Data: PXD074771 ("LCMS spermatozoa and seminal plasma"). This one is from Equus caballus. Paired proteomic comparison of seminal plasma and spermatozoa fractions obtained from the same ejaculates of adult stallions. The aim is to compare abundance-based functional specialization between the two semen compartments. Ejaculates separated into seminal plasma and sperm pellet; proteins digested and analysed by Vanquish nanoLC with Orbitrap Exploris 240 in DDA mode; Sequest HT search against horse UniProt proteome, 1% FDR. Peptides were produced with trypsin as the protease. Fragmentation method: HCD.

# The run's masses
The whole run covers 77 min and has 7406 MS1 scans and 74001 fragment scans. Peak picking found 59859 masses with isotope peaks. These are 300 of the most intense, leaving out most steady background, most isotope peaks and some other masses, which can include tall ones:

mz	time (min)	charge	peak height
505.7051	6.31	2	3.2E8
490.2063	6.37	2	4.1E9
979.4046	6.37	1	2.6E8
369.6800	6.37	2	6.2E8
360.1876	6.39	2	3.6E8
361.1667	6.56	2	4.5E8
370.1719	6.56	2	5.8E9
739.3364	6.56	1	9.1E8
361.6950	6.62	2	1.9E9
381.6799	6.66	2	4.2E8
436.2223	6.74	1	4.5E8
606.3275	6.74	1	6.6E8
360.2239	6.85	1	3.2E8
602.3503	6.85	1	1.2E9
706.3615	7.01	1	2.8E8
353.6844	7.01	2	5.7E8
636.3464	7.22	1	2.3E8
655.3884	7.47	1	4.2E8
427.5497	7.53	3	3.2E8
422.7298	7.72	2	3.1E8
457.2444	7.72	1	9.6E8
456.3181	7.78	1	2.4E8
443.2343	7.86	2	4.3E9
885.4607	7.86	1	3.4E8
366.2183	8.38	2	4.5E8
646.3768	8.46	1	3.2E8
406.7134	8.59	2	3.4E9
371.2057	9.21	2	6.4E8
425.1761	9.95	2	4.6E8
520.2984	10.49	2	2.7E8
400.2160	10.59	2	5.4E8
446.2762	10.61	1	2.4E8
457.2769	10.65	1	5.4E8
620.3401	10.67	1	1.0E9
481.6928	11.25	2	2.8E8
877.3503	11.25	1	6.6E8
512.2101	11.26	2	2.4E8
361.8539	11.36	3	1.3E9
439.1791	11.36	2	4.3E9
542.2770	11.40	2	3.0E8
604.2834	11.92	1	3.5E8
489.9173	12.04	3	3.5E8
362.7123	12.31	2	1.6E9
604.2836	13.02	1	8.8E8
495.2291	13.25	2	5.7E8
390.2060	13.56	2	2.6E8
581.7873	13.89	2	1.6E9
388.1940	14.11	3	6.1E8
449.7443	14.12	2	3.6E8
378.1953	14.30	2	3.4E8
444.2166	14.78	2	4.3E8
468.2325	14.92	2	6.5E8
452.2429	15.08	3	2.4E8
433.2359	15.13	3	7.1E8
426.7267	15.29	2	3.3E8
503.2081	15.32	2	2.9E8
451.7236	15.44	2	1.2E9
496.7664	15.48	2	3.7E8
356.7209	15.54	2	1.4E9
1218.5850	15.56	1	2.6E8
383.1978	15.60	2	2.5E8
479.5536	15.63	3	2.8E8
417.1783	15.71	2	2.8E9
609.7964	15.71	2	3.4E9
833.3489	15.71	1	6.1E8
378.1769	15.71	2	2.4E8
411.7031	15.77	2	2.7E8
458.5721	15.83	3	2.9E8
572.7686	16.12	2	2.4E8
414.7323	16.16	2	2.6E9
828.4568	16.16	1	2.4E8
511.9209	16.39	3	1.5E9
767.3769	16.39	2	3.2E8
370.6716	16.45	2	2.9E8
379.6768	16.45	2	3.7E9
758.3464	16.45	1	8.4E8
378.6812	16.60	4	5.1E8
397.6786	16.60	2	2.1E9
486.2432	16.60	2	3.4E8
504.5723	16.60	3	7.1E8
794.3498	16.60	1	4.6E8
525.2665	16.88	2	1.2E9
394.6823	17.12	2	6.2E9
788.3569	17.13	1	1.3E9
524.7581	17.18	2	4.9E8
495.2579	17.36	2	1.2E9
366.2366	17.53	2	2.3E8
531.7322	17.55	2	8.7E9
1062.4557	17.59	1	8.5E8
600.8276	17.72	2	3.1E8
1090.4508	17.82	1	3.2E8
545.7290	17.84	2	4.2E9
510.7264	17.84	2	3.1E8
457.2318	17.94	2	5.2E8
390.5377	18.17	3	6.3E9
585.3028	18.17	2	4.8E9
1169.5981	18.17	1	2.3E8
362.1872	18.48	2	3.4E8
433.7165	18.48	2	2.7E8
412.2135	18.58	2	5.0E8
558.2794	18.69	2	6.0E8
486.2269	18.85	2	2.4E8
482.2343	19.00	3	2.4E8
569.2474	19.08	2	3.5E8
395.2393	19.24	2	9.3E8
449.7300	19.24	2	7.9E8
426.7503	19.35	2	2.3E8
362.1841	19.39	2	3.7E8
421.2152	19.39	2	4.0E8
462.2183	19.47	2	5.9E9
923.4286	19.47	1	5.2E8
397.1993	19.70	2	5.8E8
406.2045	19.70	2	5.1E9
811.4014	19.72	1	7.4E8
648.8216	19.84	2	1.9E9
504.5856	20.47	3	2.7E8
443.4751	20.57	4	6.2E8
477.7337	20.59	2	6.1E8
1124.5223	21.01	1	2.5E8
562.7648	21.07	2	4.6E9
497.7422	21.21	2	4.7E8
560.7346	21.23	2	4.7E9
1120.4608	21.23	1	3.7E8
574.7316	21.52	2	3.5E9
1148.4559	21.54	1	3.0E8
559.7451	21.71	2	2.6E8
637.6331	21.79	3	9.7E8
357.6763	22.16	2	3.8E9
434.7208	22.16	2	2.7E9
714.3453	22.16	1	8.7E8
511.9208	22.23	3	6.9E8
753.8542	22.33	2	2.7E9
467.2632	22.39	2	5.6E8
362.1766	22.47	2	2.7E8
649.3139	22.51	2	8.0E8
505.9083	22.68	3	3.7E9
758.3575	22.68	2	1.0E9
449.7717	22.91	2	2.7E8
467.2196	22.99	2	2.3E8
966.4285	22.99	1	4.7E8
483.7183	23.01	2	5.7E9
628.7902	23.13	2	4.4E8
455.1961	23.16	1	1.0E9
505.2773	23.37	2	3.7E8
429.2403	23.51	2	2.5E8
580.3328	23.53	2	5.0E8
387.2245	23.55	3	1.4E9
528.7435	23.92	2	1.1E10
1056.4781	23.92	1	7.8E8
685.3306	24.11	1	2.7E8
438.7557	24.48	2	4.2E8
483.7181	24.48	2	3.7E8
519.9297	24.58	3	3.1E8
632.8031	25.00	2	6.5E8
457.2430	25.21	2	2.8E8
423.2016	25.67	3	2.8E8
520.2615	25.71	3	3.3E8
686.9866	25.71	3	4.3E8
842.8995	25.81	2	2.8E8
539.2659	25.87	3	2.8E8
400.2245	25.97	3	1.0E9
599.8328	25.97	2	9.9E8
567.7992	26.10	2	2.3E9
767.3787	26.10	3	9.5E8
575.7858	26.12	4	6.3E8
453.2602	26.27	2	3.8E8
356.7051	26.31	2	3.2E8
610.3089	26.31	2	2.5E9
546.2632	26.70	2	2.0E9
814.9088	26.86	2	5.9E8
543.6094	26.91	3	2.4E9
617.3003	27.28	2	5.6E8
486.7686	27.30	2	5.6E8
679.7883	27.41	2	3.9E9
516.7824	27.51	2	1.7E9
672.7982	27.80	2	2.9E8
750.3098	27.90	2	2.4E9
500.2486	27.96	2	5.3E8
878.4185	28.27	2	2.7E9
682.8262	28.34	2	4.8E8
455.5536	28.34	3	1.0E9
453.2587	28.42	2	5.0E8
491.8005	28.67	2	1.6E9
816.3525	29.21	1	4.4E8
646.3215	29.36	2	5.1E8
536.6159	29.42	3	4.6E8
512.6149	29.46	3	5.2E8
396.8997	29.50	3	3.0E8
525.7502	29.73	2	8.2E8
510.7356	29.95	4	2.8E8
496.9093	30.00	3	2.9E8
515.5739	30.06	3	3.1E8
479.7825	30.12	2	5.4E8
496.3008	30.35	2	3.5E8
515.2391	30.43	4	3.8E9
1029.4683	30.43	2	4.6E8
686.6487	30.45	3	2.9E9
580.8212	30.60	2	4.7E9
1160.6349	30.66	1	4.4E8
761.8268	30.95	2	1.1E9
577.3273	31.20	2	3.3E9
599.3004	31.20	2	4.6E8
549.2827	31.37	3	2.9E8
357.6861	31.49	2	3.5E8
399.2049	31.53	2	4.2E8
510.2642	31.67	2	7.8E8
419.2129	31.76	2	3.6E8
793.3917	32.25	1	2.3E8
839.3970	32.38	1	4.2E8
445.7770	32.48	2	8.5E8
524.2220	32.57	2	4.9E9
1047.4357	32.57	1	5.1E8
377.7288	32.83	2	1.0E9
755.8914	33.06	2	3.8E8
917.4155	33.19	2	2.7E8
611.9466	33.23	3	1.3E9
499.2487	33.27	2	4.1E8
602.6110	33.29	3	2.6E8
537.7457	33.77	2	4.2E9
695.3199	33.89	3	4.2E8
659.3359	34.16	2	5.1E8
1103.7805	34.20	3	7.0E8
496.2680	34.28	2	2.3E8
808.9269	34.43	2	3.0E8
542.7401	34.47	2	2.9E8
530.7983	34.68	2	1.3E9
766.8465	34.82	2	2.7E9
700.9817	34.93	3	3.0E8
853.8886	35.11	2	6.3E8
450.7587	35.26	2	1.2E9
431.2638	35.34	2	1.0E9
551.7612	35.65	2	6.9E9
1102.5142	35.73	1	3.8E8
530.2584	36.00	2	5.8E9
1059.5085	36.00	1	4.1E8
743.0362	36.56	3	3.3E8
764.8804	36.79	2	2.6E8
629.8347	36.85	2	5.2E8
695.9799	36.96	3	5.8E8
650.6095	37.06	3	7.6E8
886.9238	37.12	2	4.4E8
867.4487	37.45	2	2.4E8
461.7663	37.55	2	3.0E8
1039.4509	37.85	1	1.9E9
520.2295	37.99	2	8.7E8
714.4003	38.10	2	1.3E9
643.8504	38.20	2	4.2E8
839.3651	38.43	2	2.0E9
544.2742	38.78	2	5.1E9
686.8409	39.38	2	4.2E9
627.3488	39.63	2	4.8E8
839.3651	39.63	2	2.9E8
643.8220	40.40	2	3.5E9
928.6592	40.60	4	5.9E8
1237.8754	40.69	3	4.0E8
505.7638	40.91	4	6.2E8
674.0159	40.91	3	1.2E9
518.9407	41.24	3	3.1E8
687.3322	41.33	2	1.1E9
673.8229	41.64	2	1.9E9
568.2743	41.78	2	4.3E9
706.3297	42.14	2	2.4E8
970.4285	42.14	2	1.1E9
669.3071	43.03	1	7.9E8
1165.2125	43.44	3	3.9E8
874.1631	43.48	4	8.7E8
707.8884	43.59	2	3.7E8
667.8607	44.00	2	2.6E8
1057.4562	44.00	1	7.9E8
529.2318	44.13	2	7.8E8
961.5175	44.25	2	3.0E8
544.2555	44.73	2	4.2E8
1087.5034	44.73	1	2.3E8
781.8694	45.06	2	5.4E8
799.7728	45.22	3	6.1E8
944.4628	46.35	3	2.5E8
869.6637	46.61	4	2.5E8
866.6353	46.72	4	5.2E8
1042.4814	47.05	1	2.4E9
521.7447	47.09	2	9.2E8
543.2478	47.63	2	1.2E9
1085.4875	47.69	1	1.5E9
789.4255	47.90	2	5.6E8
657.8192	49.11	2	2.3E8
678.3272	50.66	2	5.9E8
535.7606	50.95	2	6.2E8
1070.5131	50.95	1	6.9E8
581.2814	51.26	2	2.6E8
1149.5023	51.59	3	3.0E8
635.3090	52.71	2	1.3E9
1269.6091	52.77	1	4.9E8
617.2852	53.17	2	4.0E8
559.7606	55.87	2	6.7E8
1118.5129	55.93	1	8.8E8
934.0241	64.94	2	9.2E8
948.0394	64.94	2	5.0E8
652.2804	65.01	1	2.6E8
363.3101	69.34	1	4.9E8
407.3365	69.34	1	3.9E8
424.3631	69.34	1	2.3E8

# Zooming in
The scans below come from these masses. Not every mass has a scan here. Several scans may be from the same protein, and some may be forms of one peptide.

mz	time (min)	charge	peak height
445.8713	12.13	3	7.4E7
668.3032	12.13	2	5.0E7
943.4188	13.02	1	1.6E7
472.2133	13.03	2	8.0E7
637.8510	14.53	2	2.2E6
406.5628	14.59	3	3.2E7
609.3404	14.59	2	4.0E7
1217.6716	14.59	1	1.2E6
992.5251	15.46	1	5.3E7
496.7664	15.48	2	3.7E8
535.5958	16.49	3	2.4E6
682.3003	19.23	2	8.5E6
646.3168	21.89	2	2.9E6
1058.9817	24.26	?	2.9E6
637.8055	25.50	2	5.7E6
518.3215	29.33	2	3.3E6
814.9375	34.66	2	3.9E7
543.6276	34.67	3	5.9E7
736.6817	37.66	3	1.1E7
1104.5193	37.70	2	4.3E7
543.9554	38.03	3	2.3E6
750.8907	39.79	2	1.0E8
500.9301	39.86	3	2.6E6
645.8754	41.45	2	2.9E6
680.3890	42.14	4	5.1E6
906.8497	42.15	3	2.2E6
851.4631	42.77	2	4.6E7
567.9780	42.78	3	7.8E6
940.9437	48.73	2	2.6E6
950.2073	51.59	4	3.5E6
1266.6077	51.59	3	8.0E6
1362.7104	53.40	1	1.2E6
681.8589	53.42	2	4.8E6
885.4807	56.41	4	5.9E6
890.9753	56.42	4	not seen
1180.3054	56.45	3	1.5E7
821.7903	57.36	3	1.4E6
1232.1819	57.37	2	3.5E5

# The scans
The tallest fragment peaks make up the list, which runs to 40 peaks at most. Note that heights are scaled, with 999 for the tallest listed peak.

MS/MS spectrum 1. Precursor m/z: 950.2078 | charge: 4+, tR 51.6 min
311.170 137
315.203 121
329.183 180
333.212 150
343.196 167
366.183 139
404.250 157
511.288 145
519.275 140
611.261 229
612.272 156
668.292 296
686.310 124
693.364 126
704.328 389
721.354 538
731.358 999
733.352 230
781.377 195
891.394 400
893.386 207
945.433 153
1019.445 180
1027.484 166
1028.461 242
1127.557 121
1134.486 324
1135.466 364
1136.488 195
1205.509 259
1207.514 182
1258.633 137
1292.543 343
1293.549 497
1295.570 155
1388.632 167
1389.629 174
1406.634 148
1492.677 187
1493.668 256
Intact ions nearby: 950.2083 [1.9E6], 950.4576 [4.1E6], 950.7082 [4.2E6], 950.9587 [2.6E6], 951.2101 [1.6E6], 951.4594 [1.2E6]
Likeliest peptide: SGVVTNYPPSEAEGLYTVISQLSLSADQC[+57.0215]PDDASVK
Confidence in the match: 0.90
Source protein: Ig-like domain-containing protein (H9GZV1)
Assigned peaks:
- 333.21: y3
- 404.25: y4
- 519.28: y5
- 731.36: y7
- 366.18: y7 2+
- 891.39: y8
- 1019.45: y9
- 1134.49: y10
- 1205.51: y11
- 1292.54: y12
- 1492.68: y14
- 343.20: b4
- 721.35: b7
- 1388.63: b14
- 315.20: y3-H2O
- 704.33: b7-NH3
- 311.17: int. ISQ-H2O
- 329.18: int. ISQ
- 1293.55: y12 M+1
- 1389.63: b14 M+1
- 1493.67: y14 M+1

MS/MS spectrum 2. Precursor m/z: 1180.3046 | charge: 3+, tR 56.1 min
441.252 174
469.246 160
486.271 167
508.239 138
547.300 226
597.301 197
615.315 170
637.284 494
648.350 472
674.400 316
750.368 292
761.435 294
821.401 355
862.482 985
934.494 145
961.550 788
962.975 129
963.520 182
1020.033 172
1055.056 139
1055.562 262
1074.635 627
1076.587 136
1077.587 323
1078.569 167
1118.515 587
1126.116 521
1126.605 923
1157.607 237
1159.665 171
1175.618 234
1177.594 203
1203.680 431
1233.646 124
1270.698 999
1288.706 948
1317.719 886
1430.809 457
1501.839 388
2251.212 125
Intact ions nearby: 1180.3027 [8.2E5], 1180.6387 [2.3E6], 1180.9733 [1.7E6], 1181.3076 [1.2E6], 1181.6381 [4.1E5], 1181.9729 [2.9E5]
Likeliest peptide: EPLFQPQVHVLPPPSEELALNELVTLTC[+57.0215]LVR
Confidence in the match: 0.99
Source protein: Ig-like domain-containing protein (H9GZV1)
Assigned peaks:
- 547.30: y4
- 648.35: y5
- 761.44: y6
- 862.48: y7
- 961.55: y8
- 1074.64: y9
- 1203.68: y10
- 1317.72: y11
- 1430.81: y12
- 1501.84: y13
- 1077.59: y19 2+
- 2251.21: y20
- 1126.12: y20 2+
- 615.32: b5
- 1175.62: b10
- 1288.71: b11
- 1055.06: b19 2+
- 469.25: b4-H2O
- 597.30: b5-H2O
- 1157.61: b10-H2O
- 1270.70: b11-H2O
- 486.27: int. PLFQ
- 508.24: int. PPPSE
- 637.28: int. PPPSEE
- 674.40: int. PQVHVL
- 1055.56: b19 2+ M+1

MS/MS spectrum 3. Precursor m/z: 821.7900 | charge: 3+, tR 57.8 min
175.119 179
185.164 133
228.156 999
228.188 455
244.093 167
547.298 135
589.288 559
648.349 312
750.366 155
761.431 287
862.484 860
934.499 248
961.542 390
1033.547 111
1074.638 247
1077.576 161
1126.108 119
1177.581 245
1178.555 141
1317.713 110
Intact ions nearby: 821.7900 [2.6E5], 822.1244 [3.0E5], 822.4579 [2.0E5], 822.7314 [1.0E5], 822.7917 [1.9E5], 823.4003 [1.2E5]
Relative to scan 2, this peptide measures about 1075.54 Da lighter. The peaks in common include that scan's y5, y6, y7, y8, y9, y11, y19 2+ and y20 2+.
Likeliest peptide: VLPPPSEELALNELVTLTC[+57.0215]LVR
Confidence in the match: 0.99
Source protein: Ig-like domain-containing protein (H9GZV1)
Assigned peaks:
- 175.12: y1
- 547.30: y4
- 648.35: y5
- 761.43: y6
- 862.48: y7
- 961.54: y8
- 1074.64: y9
- 1317.71: y11
- 1077.58: y19 2+
- 1126.11: y20 2+
- 1033.55: b10
- 185.16: a2
- 244.09: int. NE

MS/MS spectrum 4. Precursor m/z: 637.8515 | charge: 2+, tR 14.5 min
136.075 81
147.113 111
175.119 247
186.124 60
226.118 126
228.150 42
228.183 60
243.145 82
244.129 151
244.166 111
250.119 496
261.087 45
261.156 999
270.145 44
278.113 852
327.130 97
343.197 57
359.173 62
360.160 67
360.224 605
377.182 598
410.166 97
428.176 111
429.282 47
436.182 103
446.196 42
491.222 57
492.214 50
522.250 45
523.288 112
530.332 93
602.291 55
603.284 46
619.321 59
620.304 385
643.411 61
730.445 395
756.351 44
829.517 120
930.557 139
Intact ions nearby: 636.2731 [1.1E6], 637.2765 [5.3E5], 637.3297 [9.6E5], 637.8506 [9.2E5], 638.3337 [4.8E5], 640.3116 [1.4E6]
Likeliest peptide: ESQTVSITK[+57.0215]PK
Confidence in the match: 0.90
Source protein: Ig-like domain-containing protein (H9GZV1)
Assigned peaks:
- 147.11: y1
- 244.17: y2
- 429.28: y3
- 530.33: y4
- 643.41: y5
- 730.45: y6
- 829.52: y7
- 930.56: y8
- 446.20: b4
- 327.13: b3-H2O
- 428.18: b4-H2O

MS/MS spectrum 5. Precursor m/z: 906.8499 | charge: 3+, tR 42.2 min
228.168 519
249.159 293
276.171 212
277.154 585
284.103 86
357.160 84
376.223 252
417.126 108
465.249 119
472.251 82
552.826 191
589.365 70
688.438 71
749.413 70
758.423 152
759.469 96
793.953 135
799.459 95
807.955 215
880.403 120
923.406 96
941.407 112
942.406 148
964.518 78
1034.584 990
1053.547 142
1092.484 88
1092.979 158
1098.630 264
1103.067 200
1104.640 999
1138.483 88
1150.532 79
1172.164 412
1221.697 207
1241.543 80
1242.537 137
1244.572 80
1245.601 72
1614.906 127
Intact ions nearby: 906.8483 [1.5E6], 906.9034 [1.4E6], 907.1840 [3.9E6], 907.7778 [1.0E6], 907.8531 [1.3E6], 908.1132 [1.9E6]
Likeliest peptide: YLVFKPLREPGQSVPTFAVTSLLR
Confidence in the match: 0.90
Source protein: Ig-like domain-containing protein (H9GZV1)
Assigned peaks:
- 589.37: y5
- 688.44: y6
- 759.47: y7
- 1104.64: y10
- 552.83: y10 2+
- 1034.58: y19 2+
- 1098.63: y20 2+
- 1172.16: y21 2+
- 1221.70: y22 2+
- 277.15: b2
- 376.22: b3
- 758.42: b13 2+
- 1614.91: b14
- 807.96: b14 2+
- 749.41: b13-H2O 2+
- 249.16: a2
- 276.17: int. FK

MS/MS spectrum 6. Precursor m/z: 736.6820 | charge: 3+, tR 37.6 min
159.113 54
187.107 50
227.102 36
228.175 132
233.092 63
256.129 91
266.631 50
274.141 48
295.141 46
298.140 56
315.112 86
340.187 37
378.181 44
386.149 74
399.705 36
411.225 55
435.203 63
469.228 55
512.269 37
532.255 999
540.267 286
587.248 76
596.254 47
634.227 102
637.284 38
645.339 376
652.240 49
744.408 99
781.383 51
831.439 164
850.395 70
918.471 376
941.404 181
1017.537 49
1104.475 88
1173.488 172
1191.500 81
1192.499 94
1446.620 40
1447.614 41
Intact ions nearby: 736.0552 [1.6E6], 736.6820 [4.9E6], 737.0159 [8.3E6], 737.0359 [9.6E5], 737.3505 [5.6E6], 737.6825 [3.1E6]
Likeliest peptide: APELEPSGC[+57.0215]YSVSSVLPGC[+57.0215]AK
Confidence in the match: 0.99
Source protein: Ig-like domain-containing protein (H9GZV1)
Assigned peaks:
- 378.18: y3
- 435.20: y4
- 532.26: y5
- 266.63: y5 2+
- 645.34: y6
- 744.41: y7
- 831.44: y8
- 918.47: y9
- 1017.54: y10
- 298.14: b3
- 411.23: b4
- 540.27: b5
- 941.40: b9
- 1104.48: b10
- 1191.50: b11
- 1173.49: b11-H2O
- 1446.62: b14-H2O
- 512.27: a5
- 159.11: int. SV-CO
- 187.11: int. SV
- 227.10: int. PE
- 256.13: int. SVS-H2O
- 274.14: int. SVS
- 315.11: int. PGC[+57.0215]
- 340.19: int. PEL
- 386.15: int. PGC[+57.0215]A
- 469.23: int. PELE
- 652.24: int. PSGC[+57.0215]YS
- 1192.50: b11 M+1
- 1447.61: b14-H2O M+1

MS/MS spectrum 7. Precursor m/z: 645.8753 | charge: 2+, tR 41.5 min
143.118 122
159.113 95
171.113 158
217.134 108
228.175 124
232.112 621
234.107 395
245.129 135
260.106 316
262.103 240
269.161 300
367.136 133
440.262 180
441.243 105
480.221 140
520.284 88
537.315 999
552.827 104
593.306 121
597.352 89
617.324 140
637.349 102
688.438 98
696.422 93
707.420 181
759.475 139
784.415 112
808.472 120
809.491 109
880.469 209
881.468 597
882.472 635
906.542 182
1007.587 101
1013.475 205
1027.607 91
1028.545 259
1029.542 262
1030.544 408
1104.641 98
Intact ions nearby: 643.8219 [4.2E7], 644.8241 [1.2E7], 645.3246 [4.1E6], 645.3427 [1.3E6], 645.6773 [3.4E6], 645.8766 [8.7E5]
Against scan 5, the neutral mass is about 1427.79 Da lighter. Shared peaks include that scan's y6, y7, y10 and y10 2+.
Likeliest peptide: SVPTFAVTSLLR
Confidence in the match: 0.90
Source protein: Ig-like domain-containing protein (H9GZV1)
Assigned peaks:
- 688.44: y6
- 759.48: y7
- 906.54: y8
- 1007.59: y9
- 1104.64: y10
- 552.83: y10 2+
- 159.11: a2

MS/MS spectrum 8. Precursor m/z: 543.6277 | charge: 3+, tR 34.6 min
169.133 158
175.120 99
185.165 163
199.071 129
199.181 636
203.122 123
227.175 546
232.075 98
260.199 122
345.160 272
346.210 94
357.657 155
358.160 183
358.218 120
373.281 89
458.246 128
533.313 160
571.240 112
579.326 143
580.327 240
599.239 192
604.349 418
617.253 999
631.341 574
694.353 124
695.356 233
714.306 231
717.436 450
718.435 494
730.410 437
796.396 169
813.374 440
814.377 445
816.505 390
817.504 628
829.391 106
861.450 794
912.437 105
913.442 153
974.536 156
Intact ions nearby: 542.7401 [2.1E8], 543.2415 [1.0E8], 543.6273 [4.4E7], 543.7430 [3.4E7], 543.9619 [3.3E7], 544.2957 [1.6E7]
Likeliest peptide: KNDSGDPVVIAC[+57.0215]LIK
Confidence in the match: 0.99
Source protein: Ig-like domain-containing protein (H9GZV1)
Assigned peaks:
- 260.20: y2
- 373.28: y3
- 533.31: y4
- 604.35: y5
- 717.44: y6
- 816.51: y7
- 617.25: b6
- 714.31: b7
- 357.66: b7 2+
- 813.37: b8
- 912.44: b9
- 599.24: b6-H2O
- 345.16: int. IAC[+57.0215]
- 458.25: int. IAC[+57.0215]L
- 814.38: b8 M+1

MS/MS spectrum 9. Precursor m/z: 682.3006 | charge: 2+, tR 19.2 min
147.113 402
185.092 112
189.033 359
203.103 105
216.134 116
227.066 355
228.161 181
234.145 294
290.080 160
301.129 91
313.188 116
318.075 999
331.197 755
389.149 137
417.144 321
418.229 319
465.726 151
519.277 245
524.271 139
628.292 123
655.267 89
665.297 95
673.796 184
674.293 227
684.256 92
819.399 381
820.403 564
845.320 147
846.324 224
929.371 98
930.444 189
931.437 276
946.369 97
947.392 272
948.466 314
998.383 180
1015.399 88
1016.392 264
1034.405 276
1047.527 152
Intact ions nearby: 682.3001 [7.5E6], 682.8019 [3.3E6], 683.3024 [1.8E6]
Likeliest peptide: [+27.9949]-C[+57.0215]EVQHYTSPSK
Confidence in the match: 0.90
Source protein: Ig-like domain-containing protein (H9GZV1)
Assigned peaks:
- 147.11: y1
- 234.15: y2
- 331.20: y3
- 418.23: y4
- 519.28: y5
- 819.40: y7
- 189.03: b1
- 318.08: b2
- 417.14: b3
- 845.32: b6
- 946.37: b7
- 216.13: y2-H2O
- 313.19: y3-H2O
- 1015.40: b8-H2O
- 290.08: a2
- 389.15: a3
- 185.09: int. SP
- 301.13: int. HY

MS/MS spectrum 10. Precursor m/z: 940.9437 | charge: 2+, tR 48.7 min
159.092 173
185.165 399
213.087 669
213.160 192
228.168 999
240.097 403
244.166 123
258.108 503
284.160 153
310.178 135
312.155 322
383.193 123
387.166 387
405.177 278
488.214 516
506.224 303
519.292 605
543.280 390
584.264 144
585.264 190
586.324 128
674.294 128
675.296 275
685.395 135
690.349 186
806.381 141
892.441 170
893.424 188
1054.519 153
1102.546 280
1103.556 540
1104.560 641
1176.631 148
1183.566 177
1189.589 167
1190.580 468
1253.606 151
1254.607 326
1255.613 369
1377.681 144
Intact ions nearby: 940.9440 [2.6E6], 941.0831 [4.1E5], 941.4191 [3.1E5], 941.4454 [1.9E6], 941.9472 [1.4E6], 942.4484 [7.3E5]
Likeliest peptide: [+27.9949]-GATFTWSPLSGNDPFQK
Confidence in the match: 0.40
Close rivals: something else, 0.60
Source protein: Ig-like domain-containing protein (H9GZV1), if the peptide is right
Assigned peaks:
- 519.29: y4
- 1102.55: y10
- 1189.59: y11
- 258.11: b3
- 405.18: b4
- 506.22: b5
- 240.10: b3-H2O
- 387.17: b4-H2O
- 488.21: b5-H2O
- 674.29: b6-H2O
- 584.26: int. PLSGND
- 159.09: imm. W

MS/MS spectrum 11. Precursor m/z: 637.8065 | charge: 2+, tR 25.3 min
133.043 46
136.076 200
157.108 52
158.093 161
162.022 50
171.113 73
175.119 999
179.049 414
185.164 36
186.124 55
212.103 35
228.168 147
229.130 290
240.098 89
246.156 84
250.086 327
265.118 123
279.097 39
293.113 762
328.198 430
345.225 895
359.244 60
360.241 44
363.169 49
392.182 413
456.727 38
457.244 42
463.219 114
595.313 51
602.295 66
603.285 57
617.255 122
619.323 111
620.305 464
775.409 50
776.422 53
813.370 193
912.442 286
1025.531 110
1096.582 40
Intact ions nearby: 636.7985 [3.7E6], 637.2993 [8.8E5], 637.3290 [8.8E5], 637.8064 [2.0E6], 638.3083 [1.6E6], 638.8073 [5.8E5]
Against scan 8, the neutral mass is about 354.26 Da lighter. Recurring here: scan 8's b6, b8 and b9. Shifted by that mass: that scan's y4 to 179.05 (y1 here), y5 to 250.09 (y2 here), y6 to 363.17 (y3 here).
Likeliest peptide: KNDSGDPVVIAC[+57.0215]
Confidence in the match: 0.90
Source protein: Ig-like domain-containing protein (H9GZV1)
Assigned peaks:
- 179.05: y1
- 250.09: y2
- 363.17: y3
- 617.26: b6
- 813.37: b8
- 912.44: b9
- 456.73: b9 2+
- 1025.53: b10
- 133.04: imm. C(cam)

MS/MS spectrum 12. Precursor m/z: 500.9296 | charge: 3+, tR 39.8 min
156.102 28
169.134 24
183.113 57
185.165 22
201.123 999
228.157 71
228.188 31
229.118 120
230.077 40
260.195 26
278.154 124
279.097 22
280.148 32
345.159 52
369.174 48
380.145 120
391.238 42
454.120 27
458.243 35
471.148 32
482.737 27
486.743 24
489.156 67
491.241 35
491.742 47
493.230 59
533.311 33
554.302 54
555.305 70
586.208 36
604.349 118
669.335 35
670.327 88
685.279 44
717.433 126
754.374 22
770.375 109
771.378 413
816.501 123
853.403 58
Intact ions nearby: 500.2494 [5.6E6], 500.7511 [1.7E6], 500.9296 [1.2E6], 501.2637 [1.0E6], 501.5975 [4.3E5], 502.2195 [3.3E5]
Relative to scan 8, the neutral mass is about 128.09 Da lighter. Recurring here: scan 8's y2, y4, y5, y6 and y7. Moved by the same mass: that scan's b6 to 489.16 (b5 here), b7 to 586.21 (b6 here), b8 to 685.28 (b7 here).
Likeliest peptide: NDSGDPVVIAC[+57.0215]LIK
Confidence in the match: 0.99
Source protein: Ig-like domain-containing protein (H9GZV1)
Assigned peaks:
- 260.20: y2
- 533.31: y4
- 604.35: y5
- 717.43: y6
- 816.50: y7
- 230.08: b2
- 489.16: b5
- 586.21: b6
- 685.28: b7
- 471.15: b5-H2O

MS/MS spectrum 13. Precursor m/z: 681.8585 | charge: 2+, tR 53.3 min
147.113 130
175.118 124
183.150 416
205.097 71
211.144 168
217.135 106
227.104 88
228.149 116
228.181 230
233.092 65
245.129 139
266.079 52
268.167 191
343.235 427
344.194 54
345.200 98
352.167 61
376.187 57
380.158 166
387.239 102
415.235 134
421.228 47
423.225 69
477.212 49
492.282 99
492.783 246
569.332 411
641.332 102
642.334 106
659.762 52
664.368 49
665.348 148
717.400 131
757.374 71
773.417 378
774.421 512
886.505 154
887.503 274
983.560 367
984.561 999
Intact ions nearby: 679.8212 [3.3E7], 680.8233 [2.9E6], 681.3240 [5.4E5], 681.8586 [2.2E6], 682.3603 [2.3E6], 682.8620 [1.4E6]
Likeliest peptide: [+27.9949]-GFFPLGFPEPVK
Confidence in the match: 0.85
Close rivals: something else, 0.15
Source protein: Ig-like domain-containing protein (H9GZV1)
Assigned peaks:
- 147.11: y1
- 343.24: y3
- 569.33: y5
- 773.42: y7
- 886.51: y8
- 983.56: y9
- 492.28: y9 2+
- 233.09: b2
- 380.16: b3
- 477.21: b4
- 205.10: a2
- 352.17: a3
- 268.17: int. PLG
- 415.24: int. FPLG
- 423.23: int. PEPV
- 641.33: int. PLGFPE

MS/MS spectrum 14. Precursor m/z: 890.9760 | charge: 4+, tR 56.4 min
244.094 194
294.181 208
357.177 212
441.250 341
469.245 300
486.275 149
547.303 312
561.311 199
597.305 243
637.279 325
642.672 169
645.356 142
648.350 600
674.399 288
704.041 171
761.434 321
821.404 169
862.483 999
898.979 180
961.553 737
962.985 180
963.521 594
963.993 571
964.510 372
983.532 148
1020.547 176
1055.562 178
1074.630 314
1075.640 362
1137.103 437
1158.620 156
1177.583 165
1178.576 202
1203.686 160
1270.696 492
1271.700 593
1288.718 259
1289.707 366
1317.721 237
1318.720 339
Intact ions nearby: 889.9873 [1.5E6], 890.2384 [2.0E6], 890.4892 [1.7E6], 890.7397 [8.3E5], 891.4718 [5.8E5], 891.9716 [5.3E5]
Likeliest peptide: EPLFQPQVHVLPPPSEELALNELVTLTC[+57.0215]LVR plus a sodium ion in place of a proton (+21.982 Da), site not determined
Confidence in the match: 0.40
Close rivals: something else, 0.60
Source protein: Ig-like domain-containing protein (H9GZV1), if the peptide is right
Assigned peaks:
- 547.30: y4
- 648.35: y5
- 761.43: y6
- 862.48: y7
- 961.55: y8
- 1074.63: y9
- 1203.69: y10
- 1317.72: y11
- 1137.10: y20 2+
- 1288.72: b11
- 469.25: b4-H2O
- 597.31: b5-H2O
- 1270.70: b11-H2O
- 244.09: int. NE
- 357.18: int. LNE
- 486.28: int. PLFQ
- 561.31: int. PQVHV
- 674.40: int. PQVHVL
- 1075.64: y9 M+1
- 1271.70: b11-H2O M+1
- 1318.72: y11 M+1

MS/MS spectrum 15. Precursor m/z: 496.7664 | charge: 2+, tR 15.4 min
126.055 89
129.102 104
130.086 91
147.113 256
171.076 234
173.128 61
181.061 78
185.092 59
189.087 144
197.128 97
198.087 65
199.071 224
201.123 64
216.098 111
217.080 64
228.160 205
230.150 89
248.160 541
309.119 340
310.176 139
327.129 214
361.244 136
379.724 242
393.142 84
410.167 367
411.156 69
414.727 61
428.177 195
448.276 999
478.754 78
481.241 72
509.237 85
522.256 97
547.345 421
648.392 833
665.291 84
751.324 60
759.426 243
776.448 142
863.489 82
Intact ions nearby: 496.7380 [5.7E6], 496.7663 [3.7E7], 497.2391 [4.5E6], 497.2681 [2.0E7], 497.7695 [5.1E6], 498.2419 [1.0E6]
Relative to scan 4, the neutral mass is about 282.17 Da lighter. Recurring here: that scan's y1. Shifted by that mass: that scan's y4 to 248.16 (y2 here), y5 to 361.24 (y3 here), y6 to 448.28 (y4 here), y7 to 547.35 (y5 here), y8 to 648.39 (y6 here).
Likeliest peptide: ESQTVSITK
Confidence in the match: 0.99
Source protein: Ig-like domain-containing protein (H9GZV1)
Assigned peaks:
- 147.11: y1
- 248.16: y2
- 361.24: y3
- 448.28: y4
- 547.35: y5
- 648.39: y6
- 776.45: y7
- 863.49: y8
- 217.08: b2
- 129.10: y1-H2O
- 130.09: y1-NH3
- 230.15: y2-H2O
- 759.43: y7-NH3
- 379.72: y7-H2O 2+
- 199.07: b2-H2O
- 327.13: b3-H2O
- 428.18: b4-H2O
- 189.09: a2
- 173.13: int. TV-CO
- 198.09: int. SQ-H2O
- 201.12: int. TV
- 216.10: int. SQ

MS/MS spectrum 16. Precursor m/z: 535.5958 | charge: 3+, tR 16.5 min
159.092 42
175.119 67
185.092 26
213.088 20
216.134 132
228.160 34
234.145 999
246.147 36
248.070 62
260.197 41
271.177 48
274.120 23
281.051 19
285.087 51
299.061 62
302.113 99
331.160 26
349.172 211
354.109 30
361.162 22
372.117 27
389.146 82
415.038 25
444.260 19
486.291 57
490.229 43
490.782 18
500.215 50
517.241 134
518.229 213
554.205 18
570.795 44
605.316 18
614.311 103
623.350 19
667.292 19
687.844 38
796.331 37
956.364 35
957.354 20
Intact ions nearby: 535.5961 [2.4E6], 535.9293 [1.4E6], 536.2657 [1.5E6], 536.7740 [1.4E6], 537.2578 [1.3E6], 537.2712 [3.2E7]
Likeliest peptide: ETFSC[+57.0215]TAK[+57.0215]HPELK
Confidence in the match: 0.40
Close rivals: something else, 0.60
Source protein: Ig-like domain-containing protein (H9GZV1), if the peptide is right
Assigned peaks:
- 260.20: y2
- 486.29: y4
- 623.35: y5
- 490.78: y8 2+
- 570.80: y9 2+
- 614.31: y10 2+
- 687.84: y11 2+
- 213.09: b2-H2O

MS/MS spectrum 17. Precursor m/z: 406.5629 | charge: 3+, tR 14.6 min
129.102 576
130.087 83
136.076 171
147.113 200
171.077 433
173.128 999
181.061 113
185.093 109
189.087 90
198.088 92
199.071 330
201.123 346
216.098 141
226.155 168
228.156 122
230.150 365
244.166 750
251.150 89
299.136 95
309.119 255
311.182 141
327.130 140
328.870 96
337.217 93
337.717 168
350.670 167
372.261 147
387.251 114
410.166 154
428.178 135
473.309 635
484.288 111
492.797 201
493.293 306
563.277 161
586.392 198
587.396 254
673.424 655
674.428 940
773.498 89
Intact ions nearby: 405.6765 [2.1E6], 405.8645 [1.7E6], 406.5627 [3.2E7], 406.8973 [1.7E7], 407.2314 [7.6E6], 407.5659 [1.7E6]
Against scan 4, the neutral mass is about 57.02 Da lighter. The peaks in common include that scan's y1 and y2. Shifted by that mass: scan 4's y3 to 372.26, y4 to 473.31, y5 to 586.39, y6 to 673.42.
Likeliest peptide: ESQTVSITKPK
Confidence in the match: 0.99
Source protein: Ig-like domain-containing protein (H9GZV1)
Assigned peaks:
- 147.11: y1
- 244.17: y2
- 372.26: y3
- 473.31: y4
- 586.39: y5
- 673.42: y6
- 337.22: y6 2+
- 129.10: y1-H2O
- 130.09: y1-NH3
- 226.16: y2-H2O
- 199.07: b2-H2O
- 327.13: b3-H2O
- 428.18: b4-H2O
- 189.09: a2

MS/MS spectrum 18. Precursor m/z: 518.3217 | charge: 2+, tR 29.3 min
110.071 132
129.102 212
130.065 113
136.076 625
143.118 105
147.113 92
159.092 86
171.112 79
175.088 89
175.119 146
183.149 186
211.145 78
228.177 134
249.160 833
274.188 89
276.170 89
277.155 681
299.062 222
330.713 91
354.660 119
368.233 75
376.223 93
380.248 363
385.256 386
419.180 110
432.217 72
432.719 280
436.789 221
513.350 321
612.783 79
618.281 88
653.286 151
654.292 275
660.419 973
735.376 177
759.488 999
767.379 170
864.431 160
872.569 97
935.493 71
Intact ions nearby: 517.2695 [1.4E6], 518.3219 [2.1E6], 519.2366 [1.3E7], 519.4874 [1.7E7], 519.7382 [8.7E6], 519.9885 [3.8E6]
Relative to scan 5, the neutral mass is about 1682.90 Da lighter. The peaks in common include that scan's b2 and b3. Moved by the same mass, divided by the ion's charge: that scan's y21 2+ to 330.71 (y5 2+ here), y22 2+ to 380.25 (y6 2+ here).
Likeliest peptide: YLVFKPLR
Confidence in the match: 0.99
Source protein: Ig-like domain-containing protein (H9GZV1)
Assigned peaks:
- 175.12: y1
- 385.26: y3
- 513.35: y4
- 660.42: y5
- 330.71: y5 2+
- 759.49: y6
- 380.25: y6 2+
- 872.57: y7
- 436.79: y7 2+
- 277.16: b2
- 376.22: b3
- 368.23: y3-NH3
- 249.16: a2
- 183.15: int. PL-CO
- 211.15: int. PL
- 276.17: int. FK
- 136.08: imm. Y

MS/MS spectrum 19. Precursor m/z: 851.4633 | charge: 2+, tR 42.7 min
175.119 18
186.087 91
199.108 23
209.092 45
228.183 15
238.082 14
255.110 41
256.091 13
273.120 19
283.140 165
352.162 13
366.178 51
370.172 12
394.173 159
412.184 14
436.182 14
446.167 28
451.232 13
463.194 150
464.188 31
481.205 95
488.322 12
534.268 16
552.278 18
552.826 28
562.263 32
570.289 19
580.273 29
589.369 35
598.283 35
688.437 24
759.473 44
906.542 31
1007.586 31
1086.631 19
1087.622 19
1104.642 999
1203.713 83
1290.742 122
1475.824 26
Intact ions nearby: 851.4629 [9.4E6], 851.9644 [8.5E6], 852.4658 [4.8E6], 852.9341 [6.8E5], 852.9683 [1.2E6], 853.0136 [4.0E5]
Relative to scan 7, this peptide measures about 411.18 Da heavier. Shared peaks include that scan's y6, y7, y8, y9, y10 and y10 2+.
Likeliest peptide: EPGQSVPTFAVTSLLR
Confidence in the match: 0.99
Source protein: Ig-like domain-containing protein (H9GZV1)
Assigned peaks:
- 175.12: y1
- 488.32: y4
- 589.37: y5
- 688.44: y6
- 759.47: y7
- 906.54: y8
- 1007.59: y9
- 1104.64: y10
- 552.83: y10 2+
- 1203.71: y11
- 1290.74: y12
- 1475.82: y14
- 412.18: b4
- 598.28: b6
- 1086.63: y10-H2O
- 1087.62: y10-NH3
- 209.09: b2-H2O
- 394.17: b4-H2O
- 481.21: b5-H2O
- 580.27: b6-H2O
- 199.11: a2
- 570.29: a6
- 186.09: int. GQ
- 255.11: int. GQS-H2O
- 273.12: int. GQS
- 283.14: int. PGQ
- 370.17: int. PGQS

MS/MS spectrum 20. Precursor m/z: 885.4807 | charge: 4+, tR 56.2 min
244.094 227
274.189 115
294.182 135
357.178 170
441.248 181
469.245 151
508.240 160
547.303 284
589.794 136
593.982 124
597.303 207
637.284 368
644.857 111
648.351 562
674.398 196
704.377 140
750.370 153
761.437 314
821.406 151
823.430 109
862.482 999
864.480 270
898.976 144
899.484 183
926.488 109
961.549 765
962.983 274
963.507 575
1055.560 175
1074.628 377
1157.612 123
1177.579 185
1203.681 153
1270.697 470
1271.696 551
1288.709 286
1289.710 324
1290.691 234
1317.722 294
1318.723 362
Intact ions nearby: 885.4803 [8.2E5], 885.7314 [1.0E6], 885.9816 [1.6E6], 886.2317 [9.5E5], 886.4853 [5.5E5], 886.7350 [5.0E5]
The same neutral mass as scan 2, in a different charge state and at about the same time. Recurring here: that scan's y4, y5, y6, y7, y8, y9, y10 and y11.
Likeliest peptide: EPLFQPQVHVLPPPSEELALNELVTLTC[+57.0215]LVR
Confidence in the match: 0.90
Source protein: Ig-like domain-containing protein (H9GZV1)
Assigned peaks:
- 274.19: y2
- 547.30: y4
- 648.35: y5
- 761.44: y6
- 862.48: y7
- 961.55: y8
- 1074.63: y9
- 1203.68: y10
- 1317.72: y11
- 1288.71: b11
- 644.86: b11 2+
- 469.25: b4-H2O
- 597.30: b5-H2O
- 1157.61: b10-H2O
- 1270.70: b11-H2O
- 244.09: int. NE
- 357.18: int. LNE
- 508.24: int. PPPSE
- 637.28: int. PPPSEE
- 674.40: int. PQVHVL
- 1271.70: b11-H2O M+1
- 1289.71: b11 M+1
- 1318.72: y11 M+1

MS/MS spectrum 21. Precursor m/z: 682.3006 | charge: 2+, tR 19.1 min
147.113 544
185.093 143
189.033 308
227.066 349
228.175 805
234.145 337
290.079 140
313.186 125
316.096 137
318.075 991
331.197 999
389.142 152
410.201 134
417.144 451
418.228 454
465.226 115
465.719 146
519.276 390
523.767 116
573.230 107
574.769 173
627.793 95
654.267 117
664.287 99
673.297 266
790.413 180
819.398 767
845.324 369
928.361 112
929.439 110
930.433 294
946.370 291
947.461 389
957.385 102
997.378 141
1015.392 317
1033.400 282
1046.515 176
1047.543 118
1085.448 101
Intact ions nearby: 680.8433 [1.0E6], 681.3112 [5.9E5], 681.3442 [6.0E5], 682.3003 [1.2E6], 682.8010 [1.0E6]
The same precursor as scan 9 and at about the same time. Recurring here: that scan's b6, b7, y1, y2, y3, y4, y5 and y7.
Likeliest peptide: [+27.9949]-C[+57.0215]EVQHYTSPSK
Confidence in the match: 0.90
Source protein: Ig-like domain-containing protein (H9GZV1)
Assigned peaks:
- 147.11: y1
- 234.15: y2
- 331.20: y3
- 418.23: y4
- 519.28: y5
- 819.40: y7
- 410.20: y7 2+
- 947.46: y8
- 523.77: y9 2+
- 189.03: b1
- 318.08: b2
- 417.14: b3
- 845.32: b6
- 946.37: b7
- 1033.40: b8
- 313.19: y3-H2O
- 929.44: y8-H2O
- 930.43: y8-NH3
- 465.23: y8-H2O 2+
- 465.72: y8-NH3 2+
- 928.36: b7-H2O
- 1015.39: b8-H2O
- 290.08: a2
- 673.30: parent-H2O 2+
- 185.09: int. SP

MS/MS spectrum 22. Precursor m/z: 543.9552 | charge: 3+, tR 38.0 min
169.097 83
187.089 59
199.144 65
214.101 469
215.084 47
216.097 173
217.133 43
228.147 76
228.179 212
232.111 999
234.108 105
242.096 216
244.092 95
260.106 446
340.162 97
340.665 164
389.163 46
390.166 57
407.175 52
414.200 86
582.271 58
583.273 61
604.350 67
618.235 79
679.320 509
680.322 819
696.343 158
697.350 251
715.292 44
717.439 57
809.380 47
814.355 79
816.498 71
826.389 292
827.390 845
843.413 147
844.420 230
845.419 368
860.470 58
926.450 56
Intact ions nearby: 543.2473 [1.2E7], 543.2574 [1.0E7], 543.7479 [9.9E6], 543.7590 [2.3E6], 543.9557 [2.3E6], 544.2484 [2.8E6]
Compared with scan 8, this peptide measures about 0.98 Da heavier. The peaks in common include scan 8's y5, y6 and y7. Shifted by that mass: scan 8's b6 to 618.24, b7 to 715.29, b8 to 814.36.
Likeliest peptide: KN[+0.9840]DSGDPVVIAC[+57.0215]LIK
Confidence in the match: 0.50
Close rivals: something else, 0.50
Source protein: Ig-like domain-containing protein (H9GZV1), if the peptide is right
Assigned peaks:
- 604.35: y5
- 717.44: y6
- 816.50: y7
- 618.24: b6
- 715.29: b7
- 814.36: b8
- 215.08: b4-NH3 2+

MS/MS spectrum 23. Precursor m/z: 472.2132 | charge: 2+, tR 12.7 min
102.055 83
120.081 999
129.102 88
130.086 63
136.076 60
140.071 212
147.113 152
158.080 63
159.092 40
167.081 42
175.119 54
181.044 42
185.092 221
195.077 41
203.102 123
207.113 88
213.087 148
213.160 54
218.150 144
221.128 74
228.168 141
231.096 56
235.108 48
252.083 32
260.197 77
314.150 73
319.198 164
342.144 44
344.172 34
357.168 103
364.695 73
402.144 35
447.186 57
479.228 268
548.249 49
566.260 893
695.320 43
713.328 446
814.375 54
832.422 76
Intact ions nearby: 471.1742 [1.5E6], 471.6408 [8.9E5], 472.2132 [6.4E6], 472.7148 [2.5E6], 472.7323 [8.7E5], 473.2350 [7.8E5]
Likeliest peptide: ETFSC[+57.0215]TAK
Confidence in the match: 0.99
Source protein: Ig-like domain-containing protein (H9GZV1)
Assigned peaks:
- 147.11: y1
- 218.15: y2
- 319.20: y3
- 479.23: y4
- 566.26: y5
- 713.33: y6
- 357.17: y6 2+
- 814.38: y7
- 231.10: b2
- 129.10: y1-H2O
- 130.09: y1-NH3
- 548.25: y5-H2O
- 695.32: y6-H2O
- 213.09: b2-H2O
- 447.19: b4-H2O
- 102.06: a1
- 203.10: a2
- 207.11: int. FS-CO
- 235.11: int. FS
- 120.08: imm. F

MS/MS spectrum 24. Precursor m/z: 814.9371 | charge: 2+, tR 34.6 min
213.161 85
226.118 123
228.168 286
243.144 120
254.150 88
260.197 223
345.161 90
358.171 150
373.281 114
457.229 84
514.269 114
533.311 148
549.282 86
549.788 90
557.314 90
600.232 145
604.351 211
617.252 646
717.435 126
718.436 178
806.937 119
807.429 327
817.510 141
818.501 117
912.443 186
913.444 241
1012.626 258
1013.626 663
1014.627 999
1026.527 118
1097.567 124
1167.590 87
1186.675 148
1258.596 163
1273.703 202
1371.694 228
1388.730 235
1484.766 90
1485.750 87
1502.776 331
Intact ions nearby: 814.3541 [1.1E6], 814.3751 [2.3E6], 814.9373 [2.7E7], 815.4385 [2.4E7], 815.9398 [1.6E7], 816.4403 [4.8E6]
The same neutral mass as scan 8, at another charge and at about the same time. Recurring here: scan 8's b6, b9, y2, y3, y4, y5 and y6.
Likeliest peptide: KNDSGDPVVIAC[+57.0215]LIK
Confidence in the match: 0.99
Source protein: Ig-like domain-containing protein (H9GZV1)
Assigned peaks:
- 260.20: y2
- 373.28: y3
- 533.31: y4
- 604.35: y5
- 717.44: y6
- 1012.63: y9
- 243.14: b2
- 358.17: b3
- 617.25: b6
- 912.44: b9
- 226.12: b2-NH3
- 600.23: b6-NH3
- 345.16: int. IAC[+57.0215]

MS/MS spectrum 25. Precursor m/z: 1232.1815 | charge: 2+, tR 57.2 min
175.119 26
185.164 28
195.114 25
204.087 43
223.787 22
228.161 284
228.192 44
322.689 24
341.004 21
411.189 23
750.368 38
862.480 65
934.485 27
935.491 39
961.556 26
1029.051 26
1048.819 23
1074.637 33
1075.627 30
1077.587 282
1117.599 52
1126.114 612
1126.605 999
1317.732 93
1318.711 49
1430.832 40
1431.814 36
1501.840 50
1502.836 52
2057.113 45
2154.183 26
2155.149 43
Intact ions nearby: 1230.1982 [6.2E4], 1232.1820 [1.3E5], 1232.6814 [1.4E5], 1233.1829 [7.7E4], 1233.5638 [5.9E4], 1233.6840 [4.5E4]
The same neutral mass as scan 3, at another charge. Recurring here: that scan's y1, y7, y8, y9, y11, y19 2+ and y20 2+.
Likeliest peptide: VLPPPSEELALNELVTLTC[+57.0215]LVR
Confidence in the match: 0.90
Source protein: Ig-like domain-containing protein (H9GZV1)
Assigned peaks:
- 175.12: y1
- 862.48: y7
- 961.56: y8
- 1074.64: y9
- 1317.73: y11
- 1430.83: y12
- 1501.84: y13
- 2057.11: y18
- 1029.05: y18 2+
- 2154.18: y19
- 1077.59: y19 2+
- 1126.11: y20 2+
- 1502.84: b14
- 1117.60: y20-NH3 2+
- 185.16: a2
- 195.11: int. PP
- 411.19: int. PPSE

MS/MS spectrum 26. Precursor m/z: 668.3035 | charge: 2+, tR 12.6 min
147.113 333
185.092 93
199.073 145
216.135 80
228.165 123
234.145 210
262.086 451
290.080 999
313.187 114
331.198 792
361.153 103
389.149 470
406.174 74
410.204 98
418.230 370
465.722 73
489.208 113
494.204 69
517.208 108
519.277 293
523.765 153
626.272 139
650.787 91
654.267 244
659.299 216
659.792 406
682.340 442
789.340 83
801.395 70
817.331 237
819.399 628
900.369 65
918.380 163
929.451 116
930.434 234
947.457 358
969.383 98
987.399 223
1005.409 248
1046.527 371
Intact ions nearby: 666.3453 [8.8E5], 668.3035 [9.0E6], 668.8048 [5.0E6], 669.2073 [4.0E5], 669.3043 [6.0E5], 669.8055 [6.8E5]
Relative to scan 9, this peptide measures about 27.99 Da lighter. Recurring here: scan 9's y1, y2, y3, y4, y5 and y7. Moved by the same mass: scan 9's b2 to 290.08, b3 to 389.15, b6 to 817.33, b7 to 918.38.
Likeliest peptide: C[+57.0215]EVQHYTSPSK
Confidence in the match: 0.99
Source protein: Ig-like domain-containing protein (H9GZV1)
Assigned peaks:
- 147.11: y1
- 234.15: y2
- 331.20: y3
- 418.23: y4
- 519.28: y5
- 682.34: y6
- 819.40: y7
- 410.20: y7 2+
- 947.46: y8
- 1046.53: y9
- 523.77: y9 2+
- 290.08: b2
- 389.15: b3
- 517.21: b4
- 654.27: b5
- 817.33: b6
- 918.38: b7
- 1005.41: b8
- 216.14: y2-H2O
- 313.19: y3-H2O
- 801.40: y7-H2O
- 929.45: y8-H2O
- 930.43: y8-NH3
- 465.72: y8-NH3 2+
- 900.37: b7-H2O
- 987.40: b8-H2O
- 494.20: b8-H2O 2+
- 262.09: a2
- 361.15: a3
- 626.27: a5
- 789.34: a6
- 659.30: parent-H2O 2+
- 659.79: parent-NH3 2+
- 185.09: int. SP
- 489.21: int. HYTS

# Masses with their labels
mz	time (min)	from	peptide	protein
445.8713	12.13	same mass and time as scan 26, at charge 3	C[+57.0215]EVQHYTSPSK	Ig-like domain-containing protein (H9GZV1)
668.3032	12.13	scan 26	C[+57.0215]EVQHYTSPSK	Ig-like domain-containing protein (H9GZV1)
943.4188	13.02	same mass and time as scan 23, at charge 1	ETFSC[+57.0215]TAK	Ig-like domain-containing protein (H9GZV1)
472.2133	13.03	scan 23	ETFSC[+57.0215]TAK	Ig-like domain-containing protein (H9GZV1)
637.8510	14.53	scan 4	ESQTVSITK[+57.0215]PK	Ig-like domain-containing protein (H9GZV1)
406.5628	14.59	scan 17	ESQTVSITKPK	Ig-like domain-containing protein (H9GZV1)
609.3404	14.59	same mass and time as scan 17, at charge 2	ESQTVSITKPK	Ig-like domain-containing protein (H9GZV1)
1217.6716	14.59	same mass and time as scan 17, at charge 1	ESQTVSITKPK	Ig-like domain-containing protein (H9GZV1)
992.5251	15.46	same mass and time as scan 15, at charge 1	ESQTVSITK	Ig-like domain-containing protein (H9GZV1)
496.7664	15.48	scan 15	ESQTVSITK	Ig-like domain-containing protein (H9GZV1)
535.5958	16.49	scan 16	ETFSC[+57.0215]TAK[+57.0215]HPELK (only a guess)	Ig-like domain-containing protein (H9GZV1), if the peptide is right
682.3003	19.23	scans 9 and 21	[+27.9949]-C[+57.0215]EVQHYTSPSK	Ig-like domain-containing protein (H9GZV1)
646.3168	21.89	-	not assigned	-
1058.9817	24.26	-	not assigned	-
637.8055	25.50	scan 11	KNDSGDPVVIAC[+57.0215]	Ig-like domain-containing protein (H9GZV1)
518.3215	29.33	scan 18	YLVFKPLR	Ig-like domain-containing protein (H9GZV1)
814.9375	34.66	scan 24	KNDSGDPVVIAC[+57.0215]LIK	Ig-like domain-containing protein (H9GZV1)
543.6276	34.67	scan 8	KNDSGDPVVIAC[+57.0215]LIK	Ig-like domain-containing protein (H9GZV1)
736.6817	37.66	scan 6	APELEPSGC[+57.0215]YSVSSVLPGC[+57.0215]AK	Ig-like domain-containing protein (H9GZV1)
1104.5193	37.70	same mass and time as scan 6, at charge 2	APELEPSGC[+57.0215]YSVSSVLPGC[+57.0215]AK	Ig-like domain-containing protein (H9GZV1)
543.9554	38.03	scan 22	KN[+0.9840]DSGDPVVIAC[+57.0215]LIK (uncertain)	Ig-like domain-containing protein (H9GZV1), if the peptide is right
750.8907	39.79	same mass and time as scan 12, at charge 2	NDSGDPVVIAC[+57.0215]LIK	Ig-like domain-containing protein (H9GZV1)
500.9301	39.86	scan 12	NDSGDPVVIAC[+57.0215]LIK	Ig-like domain-containing protein (H9GZV1)
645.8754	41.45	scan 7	SVPTFAVTSLLR	Ig-like domain-containing protein (H9GZV1)
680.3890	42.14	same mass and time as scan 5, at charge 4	YLVFKPLREPGQSVPTFAVTSLLR	Ig-like domain-containing protein (H9GZV1)
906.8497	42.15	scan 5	YLVFKPLREPGQSVPTFAVTSLLR	Ig-like domain-containing protein (H9GZV1)
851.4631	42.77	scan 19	EPGQSVPTFAVTSLLR	Ig-like domain-containing protein (H9GZV1)
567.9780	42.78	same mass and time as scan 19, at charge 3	EPGQSVPTFAVTSLLR	Ig-like domain-containing protein (H9GZV1)
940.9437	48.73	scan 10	[+27.9949]-GATFTWSPLSGNDPFQK (only a guess)	Ig-like domain-containing protein (H9GZV1), if the peptide is right
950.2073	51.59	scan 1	SGVVTNYPPSEAEGLYTVISQLSLSADQC[+57.0215]PDDASVK	Ig-like domain-containing protein (H9GZV1)
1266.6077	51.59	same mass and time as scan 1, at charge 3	SGVVTNYPPSEAEGLYTVISQLSLSADQC[+57.0215]PDDASVK	Ig-like domain-containing protein (H9GZV1)
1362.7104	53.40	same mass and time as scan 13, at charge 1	[+27.9949]-GFFPLGFPEPVK	Ig-like domain-containing protein (H9GZV1)
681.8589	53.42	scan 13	[+27.9949]-GFFPLGFPEPVK	Ig-like domain-containing protein (H9GZV1)
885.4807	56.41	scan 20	EPLFQPQVHVLPPPSEELALNELVTLTC[+57.0215]LVR	Ig-like domain-containing protein (H9GZV1)
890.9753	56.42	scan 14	EPLFQPQVHVLPPPSEELALNELVTLTC[+57.0215]LVR, carrying a sodium ion in place of a proton (+21.982 Da) at an undetermined site (only a guess)	Ig-like domain-containing protein (H9GZV1), if the peptide is right
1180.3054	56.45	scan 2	EPLFQPQVHVLPPPSEELALNELVTLTC[+57.0215]LVR	Ig-like domain-containing protein (H9GZV1)
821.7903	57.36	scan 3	VLPPPSEELALNELVTLTC[+57.0215]LVR	Ig-like domain-containing protein (H9GZV1)
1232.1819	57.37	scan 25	VLPPPSEELALNELVTLTC[+57.0215]LVR	Ig-like domain-containing protein (H9GZV1)

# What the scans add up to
- Scans 1, 2, 3, 4, 5, 6, 7, 8, 9, 11, 12, 13, 15, 17, 18, 19, 20, 21, 23, 24, 25 and 26: 16 peptides of Ig-like domain-containing protein (H9GZV1). These scans cover residues 31-57, 63-109, 182-202, 208-215, 221-262 and 285-308 of its 362 residues. Scans 10, 14, 16 and 22 may belong here too.